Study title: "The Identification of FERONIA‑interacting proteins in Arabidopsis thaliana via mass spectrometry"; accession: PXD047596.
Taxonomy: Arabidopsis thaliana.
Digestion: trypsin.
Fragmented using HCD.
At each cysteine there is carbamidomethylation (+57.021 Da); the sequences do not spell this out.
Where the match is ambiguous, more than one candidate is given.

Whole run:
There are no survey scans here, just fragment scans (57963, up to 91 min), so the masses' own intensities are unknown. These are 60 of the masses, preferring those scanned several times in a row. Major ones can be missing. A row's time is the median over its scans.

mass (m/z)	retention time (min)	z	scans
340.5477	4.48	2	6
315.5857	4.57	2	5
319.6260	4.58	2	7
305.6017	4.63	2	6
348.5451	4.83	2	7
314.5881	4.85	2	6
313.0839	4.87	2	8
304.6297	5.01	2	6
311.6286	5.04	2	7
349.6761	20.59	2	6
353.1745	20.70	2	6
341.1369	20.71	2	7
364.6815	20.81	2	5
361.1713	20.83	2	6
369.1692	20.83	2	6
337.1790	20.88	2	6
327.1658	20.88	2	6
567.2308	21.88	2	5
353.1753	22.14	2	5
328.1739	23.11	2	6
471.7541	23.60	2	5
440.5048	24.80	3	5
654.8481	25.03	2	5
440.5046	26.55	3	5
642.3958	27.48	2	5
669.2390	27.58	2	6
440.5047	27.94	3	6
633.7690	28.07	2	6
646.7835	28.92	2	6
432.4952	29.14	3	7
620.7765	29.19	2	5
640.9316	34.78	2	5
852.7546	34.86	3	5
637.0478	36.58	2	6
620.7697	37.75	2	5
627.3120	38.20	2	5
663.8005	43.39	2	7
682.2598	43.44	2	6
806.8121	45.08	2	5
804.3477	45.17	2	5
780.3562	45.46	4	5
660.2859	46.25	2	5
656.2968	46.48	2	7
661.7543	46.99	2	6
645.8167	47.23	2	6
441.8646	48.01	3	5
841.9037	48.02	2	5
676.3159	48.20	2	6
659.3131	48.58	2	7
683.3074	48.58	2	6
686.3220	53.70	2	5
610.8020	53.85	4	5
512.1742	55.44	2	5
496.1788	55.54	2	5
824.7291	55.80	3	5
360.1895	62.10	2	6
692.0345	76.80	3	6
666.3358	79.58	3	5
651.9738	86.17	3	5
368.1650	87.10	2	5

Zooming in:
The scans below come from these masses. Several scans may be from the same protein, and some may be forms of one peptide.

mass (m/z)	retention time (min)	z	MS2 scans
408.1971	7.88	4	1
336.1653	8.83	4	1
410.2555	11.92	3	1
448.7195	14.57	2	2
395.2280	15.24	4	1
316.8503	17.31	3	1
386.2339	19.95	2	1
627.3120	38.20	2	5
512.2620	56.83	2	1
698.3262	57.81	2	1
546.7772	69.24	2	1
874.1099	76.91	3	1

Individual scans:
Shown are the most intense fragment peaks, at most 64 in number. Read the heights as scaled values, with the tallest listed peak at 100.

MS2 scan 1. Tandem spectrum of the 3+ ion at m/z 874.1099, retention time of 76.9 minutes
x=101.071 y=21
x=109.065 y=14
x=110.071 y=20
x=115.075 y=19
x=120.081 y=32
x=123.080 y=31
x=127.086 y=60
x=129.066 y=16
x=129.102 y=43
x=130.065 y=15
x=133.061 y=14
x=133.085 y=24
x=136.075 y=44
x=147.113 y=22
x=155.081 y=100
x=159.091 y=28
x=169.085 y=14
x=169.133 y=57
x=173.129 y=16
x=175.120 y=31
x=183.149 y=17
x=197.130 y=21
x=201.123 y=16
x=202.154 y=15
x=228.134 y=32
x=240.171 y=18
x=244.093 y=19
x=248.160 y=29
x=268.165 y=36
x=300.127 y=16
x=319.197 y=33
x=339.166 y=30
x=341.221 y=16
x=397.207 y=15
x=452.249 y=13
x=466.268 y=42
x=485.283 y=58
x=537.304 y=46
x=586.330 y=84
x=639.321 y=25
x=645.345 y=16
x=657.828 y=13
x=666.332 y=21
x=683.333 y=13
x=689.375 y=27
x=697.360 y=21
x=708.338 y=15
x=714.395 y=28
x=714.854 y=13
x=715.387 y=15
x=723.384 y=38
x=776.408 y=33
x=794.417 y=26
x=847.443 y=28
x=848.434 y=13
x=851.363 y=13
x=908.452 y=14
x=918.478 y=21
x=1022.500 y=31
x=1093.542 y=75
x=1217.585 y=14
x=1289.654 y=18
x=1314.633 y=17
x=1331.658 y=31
Peak annotations: y1 (147.113), y2 (248.160), y3 (319.197), y4 (466.268), y5 (537.304), y6 (723.384), y7 (794.417), y8 (908.452), y9 (1022.500), y10 (1093.542), y12 (1289.654), b2 (155.081), b3 (268.165), b4 (397.207), b12 (1331.658), b12^2 (666.332), b13^2 (714.854), y1-H2O (129.102), y7-H2O (776.408), b12-NH3 (1314.633), a2 (127.086), a3 (240.171), internal PV-CO (169.133), internal PV (197.130), internal NL (228.134), internal EN (244.093), internal ANN (300.127), imm. H (110.071), imm. F (120.081), imm. W (159.091)
Peptide call: GPLENLLDHLDNPVANNAWAFATK (99%)

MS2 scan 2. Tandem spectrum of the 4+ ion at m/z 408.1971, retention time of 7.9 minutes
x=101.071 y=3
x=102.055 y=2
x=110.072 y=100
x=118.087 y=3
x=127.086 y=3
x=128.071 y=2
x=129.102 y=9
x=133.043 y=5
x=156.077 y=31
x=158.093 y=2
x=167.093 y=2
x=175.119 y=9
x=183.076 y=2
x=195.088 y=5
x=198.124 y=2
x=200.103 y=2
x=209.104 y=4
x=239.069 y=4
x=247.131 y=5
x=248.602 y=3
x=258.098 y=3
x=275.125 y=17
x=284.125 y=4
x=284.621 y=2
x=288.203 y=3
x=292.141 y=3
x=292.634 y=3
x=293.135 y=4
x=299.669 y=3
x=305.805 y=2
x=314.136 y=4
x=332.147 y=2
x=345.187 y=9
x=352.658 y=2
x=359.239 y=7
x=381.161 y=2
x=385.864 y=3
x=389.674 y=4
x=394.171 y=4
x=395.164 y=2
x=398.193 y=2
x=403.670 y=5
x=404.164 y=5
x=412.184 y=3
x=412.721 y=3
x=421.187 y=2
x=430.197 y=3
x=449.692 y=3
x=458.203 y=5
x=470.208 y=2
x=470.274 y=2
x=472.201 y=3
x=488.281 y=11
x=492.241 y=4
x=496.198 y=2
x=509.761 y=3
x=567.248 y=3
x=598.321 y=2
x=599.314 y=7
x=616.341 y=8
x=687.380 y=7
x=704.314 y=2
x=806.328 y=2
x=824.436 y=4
Peak annotations: y1 (175.119), y2 (288.203), y3 (359.239), y4 (488.281), y5 (616.341), y6 (687.380), y7 (824.436), y7^2 (412.721), y9^2 (509.761), y10^3 (385.864), b3 (404.164), b7 (806.328), b7^2 (403.670), b8^2 (472.201), y1-NH3 (158.093), y4-H2O (470.274), y5-NH3 (599.314), y5-H2O^2 (299.669), a1 (133.043), internal HG-CO (167.093), internal HG (195.088), internal AQ (200.103), internal AH (209.104), internal HH-CO (247.131), internal HH (275.125), internal HGH (332.147), imm. Q (101.071), imm. E (102.055), imm. H (110.072)
Peptide call: CKDAHGHHAQEALR (99%)

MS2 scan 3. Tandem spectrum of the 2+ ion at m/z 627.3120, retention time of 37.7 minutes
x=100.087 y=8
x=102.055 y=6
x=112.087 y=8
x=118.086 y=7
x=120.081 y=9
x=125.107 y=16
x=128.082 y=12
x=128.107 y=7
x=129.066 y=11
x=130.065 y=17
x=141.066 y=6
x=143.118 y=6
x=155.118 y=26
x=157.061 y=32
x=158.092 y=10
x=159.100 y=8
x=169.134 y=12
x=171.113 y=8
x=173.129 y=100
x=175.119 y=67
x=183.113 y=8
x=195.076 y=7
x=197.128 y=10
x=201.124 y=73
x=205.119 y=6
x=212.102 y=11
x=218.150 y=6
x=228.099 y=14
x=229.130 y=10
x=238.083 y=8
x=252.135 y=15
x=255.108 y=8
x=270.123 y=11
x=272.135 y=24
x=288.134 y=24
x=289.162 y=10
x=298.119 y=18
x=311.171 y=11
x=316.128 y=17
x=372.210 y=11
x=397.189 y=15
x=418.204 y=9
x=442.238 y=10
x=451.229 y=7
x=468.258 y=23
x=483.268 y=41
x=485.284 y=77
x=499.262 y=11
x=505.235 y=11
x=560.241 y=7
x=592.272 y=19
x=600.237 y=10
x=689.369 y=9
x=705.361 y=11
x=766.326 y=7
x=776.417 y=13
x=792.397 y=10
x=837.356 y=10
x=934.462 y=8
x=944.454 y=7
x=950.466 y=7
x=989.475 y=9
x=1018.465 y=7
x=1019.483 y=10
Peak annotations: -
Peptide call: unassigned

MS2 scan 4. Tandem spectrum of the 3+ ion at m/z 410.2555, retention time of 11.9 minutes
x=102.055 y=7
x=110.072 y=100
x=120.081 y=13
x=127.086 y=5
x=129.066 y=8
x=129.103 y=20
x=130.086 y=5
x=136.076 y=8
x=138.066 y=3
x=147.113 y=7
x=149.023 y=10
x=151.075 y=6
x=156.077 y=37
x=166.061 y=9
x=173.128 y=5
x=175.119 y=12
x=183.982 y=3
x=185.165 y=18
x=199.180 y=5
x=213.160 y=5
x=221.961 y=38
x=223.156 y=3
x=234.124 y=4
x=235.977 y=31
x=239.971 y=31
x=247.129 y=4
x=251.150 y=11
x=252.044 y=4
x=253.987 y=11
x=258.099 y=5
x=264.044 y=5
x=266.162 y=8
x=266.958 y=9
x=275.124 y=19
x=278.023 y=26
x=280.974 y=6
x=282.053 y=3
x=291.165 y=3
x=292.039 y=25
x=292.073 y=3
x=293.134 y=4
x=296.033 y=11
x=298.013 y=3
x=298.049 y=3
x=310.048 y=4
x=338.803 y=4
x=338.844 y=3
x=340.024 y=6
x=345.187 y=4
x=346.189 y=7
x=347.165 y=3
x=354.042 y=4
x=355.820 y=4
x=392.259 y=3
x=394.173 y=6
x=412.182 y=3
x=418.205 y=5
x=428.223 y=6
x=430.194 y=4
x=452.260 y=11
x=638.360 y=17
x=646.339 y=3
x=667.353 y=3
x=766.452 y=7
Peak annotations: y1 (147.113), y3 (291.165), y4 (428.223), y6 (638.360), y7 (766.452), y8^2 (452.260), b2 (213.160), y1-H2O (129.103), y1-NH3 (130.086), b7-H2O^2 (392.259), a2 (185.165), imm. H (110.072)
Peptide call: VIIHKPIHGSK (99%)

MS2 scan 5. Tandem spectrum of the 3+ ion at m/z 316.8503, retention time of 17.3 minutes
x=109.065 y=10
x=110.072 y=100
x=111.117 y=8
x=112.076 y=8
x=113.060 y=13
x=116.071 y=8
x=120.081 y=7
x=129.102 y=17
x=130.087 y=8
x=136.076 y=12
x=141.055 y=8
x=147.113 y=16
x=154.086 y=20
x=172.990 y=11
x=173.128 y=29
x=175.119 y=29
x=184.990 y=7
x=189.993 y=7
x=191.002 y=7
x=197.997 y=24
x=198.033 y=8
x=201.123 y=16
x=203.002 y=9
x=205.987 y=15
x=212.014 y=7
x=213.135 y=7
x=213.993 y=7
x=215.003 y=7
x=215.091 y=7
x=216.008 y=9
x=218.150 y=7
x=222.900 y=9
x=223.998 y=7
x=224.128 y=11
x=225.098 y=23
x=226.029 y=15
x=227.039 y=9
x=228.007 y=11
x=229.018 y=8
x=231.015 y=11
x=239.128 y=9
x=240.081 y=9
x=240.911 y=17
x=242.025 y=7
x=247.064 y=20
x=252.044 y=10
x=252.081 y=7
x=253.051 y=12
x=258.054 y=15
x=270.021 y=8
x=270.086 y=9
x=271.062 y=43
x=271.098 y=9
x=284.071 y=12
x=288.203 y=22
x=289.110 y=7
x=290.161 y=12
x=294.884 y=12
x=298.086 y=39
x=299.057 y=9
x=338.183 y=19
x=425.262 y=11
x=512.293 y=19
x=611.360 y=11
Peak annotations: y1 (175.119), y2 (288.203), y3 (425.262), y3^2 (213.135), y4 (512.293), y5 (611.360), b2 (225.098), b3 (338.183), imm. H (110.072)
Peptide call: HSLVSHLR (99%)

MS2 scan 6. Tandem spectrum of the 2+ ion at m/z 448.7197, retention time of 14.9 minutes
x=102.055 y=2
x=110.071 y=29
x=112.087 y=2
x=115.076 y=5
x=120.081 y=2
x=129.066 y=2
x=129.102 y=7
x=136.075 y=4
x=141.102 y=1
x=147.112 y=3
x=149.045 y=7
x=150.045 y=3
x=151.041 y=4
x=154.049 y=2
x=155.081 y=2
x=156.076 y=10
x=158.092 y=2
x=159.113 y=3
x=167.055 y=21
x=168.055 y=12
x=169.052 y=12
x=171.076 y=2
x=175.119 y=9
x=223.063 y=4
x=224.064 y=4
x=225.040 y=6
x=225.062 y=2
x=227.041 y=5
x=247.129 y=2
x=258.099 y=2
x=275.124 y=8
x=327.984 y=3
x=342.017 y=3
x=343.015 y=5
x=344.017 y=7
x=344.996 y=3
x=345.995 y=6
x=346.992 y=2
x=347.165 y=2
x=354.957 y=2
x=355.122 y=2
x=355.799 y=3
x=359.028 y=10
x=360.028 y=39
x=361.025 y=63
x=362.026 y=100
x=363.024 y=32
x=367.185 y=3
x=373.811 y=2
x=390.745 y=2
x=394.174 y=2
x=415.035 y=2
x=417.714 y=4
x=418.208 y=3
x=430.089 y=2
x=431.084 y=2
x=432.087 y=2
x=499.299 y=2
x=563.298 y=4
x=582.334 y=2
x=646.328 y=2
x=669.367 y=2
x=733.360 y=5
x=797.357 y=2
Peak annotations: y1 (175.119), y4 (563.298), y6 (797.357), y1-NH3 (158.092), y3-NH3 (418.208), y4-CH4SO (499.299), a2 (159.113), imm. R-NH3 (112.087)
Peptide call: VSM(ox)QM(ox)IR (90%)

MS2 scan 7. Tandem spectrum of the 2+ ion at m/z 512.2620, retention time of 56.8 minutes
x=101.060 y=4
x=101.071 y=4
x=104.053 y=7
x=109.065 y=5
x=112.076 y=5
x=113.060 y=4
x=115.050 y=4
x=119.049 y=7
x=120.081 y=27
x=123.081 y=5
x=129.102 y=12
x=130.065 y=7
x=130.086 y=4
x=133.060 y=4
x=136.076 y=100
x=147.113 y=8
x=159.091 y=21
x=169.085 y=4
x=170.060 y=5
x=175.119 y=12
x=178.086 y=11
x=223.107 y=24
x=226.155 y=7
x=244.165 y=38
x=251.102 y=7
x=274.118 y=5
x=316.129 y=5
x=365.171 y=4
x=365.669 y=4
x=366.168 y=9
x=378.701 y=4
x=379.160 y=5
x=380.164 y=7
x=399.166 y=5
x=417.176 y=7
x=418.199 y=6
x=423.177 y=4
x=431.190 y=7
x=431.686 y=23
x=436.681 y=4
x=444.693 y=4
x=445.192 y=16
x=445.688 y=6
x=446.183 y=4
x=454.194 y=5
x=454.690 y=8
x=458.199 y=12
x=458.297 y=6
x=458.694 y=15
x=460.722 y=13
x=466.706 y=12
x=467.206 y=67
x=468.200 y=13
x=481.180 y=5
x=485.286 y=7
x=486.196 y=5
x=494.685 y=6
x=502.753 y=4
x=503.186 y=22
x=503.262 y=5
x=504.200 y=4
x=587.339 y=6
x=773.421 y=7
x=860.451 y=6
Peak annotations: y1 (147.113), y2 (244.165), y4 (458.297), y5 (587.339), y6 (773.421), y7 (860.451), b2 (251.102), y1-H2O (129.102), y1-NH3 (130.086), y2-H2O (226.155), y6-NH3^2 (378.701), a2 (223.107), internal WET-H2O (399.166), internal WET (417.176), imm. Y (136.076), imm. W (159.091)
Peptide call: YSWETLPK (99%)

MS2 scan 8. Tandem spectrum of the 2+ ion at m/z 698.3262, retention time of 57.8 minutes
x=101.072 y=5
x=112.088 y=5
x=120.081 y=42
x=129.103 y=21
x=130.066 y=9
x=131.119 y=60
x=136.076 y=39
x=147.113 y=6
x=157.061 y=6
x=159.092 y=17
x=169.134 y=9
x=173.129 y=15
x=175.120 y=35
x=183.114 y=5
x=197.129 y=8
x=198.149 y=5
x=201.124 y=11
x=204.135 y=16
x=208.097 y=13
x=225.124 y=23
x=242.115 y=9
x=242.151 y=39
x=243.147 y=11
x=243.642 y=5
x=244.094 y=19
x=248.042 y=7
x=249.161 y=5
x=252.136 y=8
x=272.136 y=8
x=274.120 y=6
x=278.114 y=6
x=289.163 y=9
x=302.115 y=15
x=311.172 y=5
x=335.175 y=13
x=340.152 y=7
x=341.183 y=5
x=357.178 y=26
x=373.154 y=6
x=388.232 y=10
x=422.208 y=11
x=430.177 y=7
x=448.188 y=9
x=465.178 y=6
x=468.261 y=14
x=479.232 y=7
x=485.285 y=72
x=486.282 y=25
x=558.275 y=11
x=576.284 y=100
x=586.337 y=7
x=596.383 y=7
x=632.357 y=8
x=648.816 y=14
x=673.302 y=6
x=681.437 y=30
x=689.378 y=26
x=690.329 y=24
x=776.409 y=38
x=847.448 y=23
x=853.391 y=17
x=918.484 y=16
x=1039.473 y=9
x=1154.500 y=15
Peak annotations: y1 (147.113), y2 (204.135), y3 (335.175), y4 (422.208), y5 (479.232), y6 (576.284), y7 (690.329), y8 (853.391), y9 (1039.473), y10 (1154.500), b2 (242.151), b3 (357.178), y1-H2O (129.103), y6-H2O (558.275), y7-NH3 (673.302), b2-NH3 (225.124), b3-NH3 (340.152), internal PGS (242.115), internal PGSM (373.154), internal QDW (430.177), internal DWY (465.178), imm. Q (101.072), imm. Y (136.076), imm. W (159.092)
Peptide call: LQDWYNPGSMGK (90%)

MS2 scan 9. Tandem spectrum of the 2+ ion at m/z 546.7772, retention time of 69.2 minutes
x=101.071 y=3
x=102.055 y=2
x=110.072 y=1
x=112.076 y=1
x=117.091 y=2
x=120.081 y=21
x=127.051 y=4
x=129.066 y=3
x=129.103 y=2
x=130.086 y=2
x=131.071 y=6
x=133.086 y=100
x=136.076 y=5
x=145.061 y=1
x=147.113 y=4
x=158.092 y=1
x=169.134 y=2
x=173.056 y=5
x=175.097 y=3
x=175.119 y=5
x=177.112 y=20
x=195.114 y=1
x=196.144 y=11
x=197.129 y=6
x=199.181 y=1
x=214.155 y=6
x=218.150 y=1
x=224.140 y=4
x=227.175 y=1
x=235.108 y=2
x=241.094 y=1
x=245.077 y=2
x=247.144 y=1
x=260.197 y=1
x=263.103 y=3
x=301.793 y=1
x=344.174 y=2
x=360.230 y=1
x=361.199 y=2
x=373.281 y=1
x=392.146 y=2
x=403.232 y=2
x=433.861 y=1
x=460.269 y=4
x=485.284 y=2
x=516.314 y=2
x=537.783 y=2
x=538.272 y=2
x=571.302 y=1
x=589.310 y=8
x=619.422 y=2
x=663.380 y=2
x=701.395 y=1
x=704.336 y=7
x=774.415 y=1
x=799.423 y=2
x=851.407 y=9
Peak annotations: y1 (175.119), y2 (361.199), y3 (460.269), y4 (589.310), y5 (704.336), y6 (851.407), y1-NH3 (158.092), y2-NH3 (344.174), y4-H2O (571.302), b2-H2O (224.140), a1 (101.071), a2 (214.155), internal FDE (392.146), imm. E (102.055), imm. F (120.081)
Peptide call: QIFDEVWR (99%)

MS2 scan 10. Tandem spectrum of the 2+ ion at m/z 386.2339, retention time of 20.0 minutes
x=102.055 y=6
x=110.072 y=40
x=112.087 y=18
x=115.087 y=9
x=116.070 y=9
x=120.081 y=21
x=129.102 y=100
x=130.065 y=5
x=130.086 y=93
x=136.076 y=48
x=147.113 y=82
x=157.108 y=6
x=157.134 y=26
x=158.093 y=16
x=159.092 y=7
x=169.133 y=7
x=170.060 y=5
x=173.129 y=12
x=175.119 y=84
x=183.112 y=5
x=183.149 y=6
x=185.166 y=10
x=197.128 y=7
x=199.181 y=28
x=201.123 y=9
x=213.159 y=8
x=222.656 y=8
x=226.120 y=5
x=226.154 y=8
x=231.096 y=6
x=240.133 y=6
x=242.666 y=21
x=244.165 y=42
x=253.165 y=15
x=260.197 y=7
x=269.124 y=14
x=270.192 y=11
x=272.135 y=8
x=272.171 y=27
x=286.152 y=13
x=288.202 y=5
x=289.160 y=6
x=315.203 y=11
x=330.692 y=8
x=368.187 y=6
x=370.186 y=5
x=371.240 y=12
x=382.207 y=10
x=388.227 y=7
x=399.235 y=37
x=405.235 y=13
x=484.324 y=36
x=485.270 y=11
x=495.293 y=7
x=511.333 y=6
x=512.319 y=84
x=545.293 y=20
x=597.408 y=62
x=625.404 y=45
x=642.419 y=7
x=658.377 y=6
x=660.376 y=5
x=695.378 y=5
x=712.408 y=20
Peak annotations: y1 (147.113), y2 (244.165), y3 (315.203), y5 (545.293), y6 (658.377), y1-H2O (129.102), y1-NH3 (130.086), y2-H2O (226.154), a2 (199.181), imm. E (102.055)
Peptide call: LLTEAPK (95%)

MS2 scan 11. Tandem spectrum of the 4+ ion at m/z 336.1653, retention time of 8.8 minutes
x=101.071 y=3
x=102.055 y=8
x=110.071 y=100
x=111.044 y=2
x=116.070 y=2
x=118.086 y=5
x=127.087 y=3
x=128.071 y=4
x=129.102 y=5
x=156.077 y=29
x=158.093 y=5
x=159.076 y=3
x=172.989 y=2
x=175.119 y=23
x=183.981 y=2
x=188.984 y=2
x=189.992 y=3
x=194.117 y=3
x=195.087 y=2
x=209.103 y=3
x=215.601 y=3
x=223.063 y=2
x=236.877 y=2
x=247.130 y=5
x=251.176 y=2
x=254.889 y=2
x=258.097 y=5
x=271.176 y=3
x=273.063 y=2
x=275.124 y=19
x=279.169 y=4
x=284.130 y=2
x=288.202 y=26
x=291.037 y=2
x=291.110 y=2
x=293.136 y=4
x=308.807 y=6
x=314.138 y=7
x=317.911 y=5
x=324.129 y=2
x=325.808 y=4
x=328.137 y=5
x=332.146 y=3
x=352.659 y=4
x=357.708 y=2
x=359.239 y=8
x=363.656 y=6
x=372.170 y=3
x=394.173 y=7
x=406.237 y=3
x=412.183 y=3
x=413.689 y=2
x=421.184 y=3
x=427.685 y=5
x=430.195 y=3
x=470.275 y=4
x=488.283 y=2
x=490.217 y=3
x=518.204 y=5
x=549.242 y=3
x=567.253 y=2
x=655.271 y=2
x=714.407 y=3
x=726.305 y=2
Compared with scan 2, this peptide measures about 288.13 Da lighter. The peaks in common include scan 2's y1, y2, y3 and y4. Shifted by that mass, divided by the ion's charge: scan 2's b7 to 518.204 (b5 here), b8^2 to 328.137 (b6^2 here).
Peak annotations: y1 (175.119), y2 (288.202), y3 (359.239), y4 (488.283), b3 (324.129), b5 (518.204), b6 (655.271), b6^2 (328.137), b7 (726.305), b7^2 (363.656), b8^2 (427.685), y1-NH3 (158.093), y2-NH3 (271.176), y4-H2O (470.275), a2 (159.076), a5 (490.217), internal HG (195.087), internal AH (209.103), internal HH-CO (247.130), internal HH (275.124), internal HGH (332.146), imm. Q (101.071), imm. E (102.055), imm. H (110.071)
Peptide call: DAHGHHAQEALR (99%)

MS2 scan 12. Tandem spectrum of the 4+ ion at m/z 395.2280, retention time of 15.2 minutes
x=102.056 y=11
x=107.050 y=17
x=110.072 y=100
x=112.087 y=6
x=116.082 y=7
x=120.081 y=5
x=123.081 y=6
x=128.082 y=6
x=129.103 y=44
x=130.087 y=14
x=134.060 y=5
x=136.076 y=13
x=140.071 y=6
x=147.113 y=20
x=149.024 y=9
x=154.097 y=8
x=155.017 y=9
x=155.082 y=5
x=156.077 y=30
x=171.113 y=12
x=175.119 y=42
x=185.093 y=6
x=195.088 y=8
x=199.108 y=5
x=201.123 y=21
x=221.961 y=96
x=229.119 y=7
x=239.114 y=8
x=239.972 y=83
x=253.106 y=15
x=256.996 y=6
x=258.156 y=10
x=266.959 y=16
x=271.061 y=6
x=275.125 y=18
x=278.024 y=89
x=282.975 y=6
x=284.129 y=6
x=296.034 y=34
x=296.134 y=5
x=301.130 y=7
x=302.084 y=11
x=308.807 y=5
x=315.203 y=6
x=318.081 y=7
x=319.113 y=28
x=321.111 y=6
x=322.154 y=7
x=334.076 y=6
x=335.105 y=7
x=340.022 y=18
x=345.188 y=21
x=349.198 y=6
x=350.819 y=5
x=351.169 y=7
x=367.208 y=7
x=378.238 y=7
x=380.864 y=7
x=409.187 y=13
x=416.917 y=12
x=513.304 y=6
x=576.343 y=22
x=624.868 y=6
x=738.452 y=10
Peak annotations: y1 (147.113), y3 (315.203), y5 (513.304), y7 (738.452), y11^2 (576.343), y12^2 (624.868), y12^3 (416.917), b2 (229.119), y1-H2O (129.103), y1-NH3 (130.087), a2 (201.123), imm. E (102.056)
Peptide call: VETPPSTKPKPTPAK (90%)

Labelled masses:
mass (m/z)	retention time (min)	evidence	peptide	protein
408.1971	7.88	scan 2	CKDAHGHHAQEALR	RPL10A (or a close relative)
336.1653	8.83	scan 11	DAHGHHAQEALR	RPL10A (or a close relative)
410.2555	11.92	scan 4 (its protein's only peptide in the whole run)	VIIHKPIHGSK	LPAT1 (rests on one peptide)
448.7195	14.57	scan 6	VSM(ox)QM(ox)IR	RH37 (or a close relative)
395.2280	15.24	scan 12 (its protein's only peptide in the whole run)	VETPPSTKPKPTPAK	TIC40 (rests on one peptide)
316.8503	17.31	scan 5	HSLVSHLR	RLM3
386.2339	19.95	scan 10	LLTEAPK	RPS25E (or a close relative)
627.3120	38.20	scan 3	no label	-
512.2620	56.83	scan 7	YSWETLPK	NAD9
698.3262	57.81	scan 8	LQDWYNPGSMGK	LHCA3
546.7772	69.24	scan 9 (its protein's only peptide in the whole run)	QIFDEVWR	HCF173 (rests on one peptide)
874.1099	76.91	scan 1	GPLENLLDHLDNPVANNAWAFATK	LHCB3

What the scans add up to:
- Scans 2 and 11: 2 peptides of Large ribosomal subunit protein uL16z (RPL10A, Q93VT9). These scans cover residues 140-153 of its 220 residues. Each could also come from a close relative.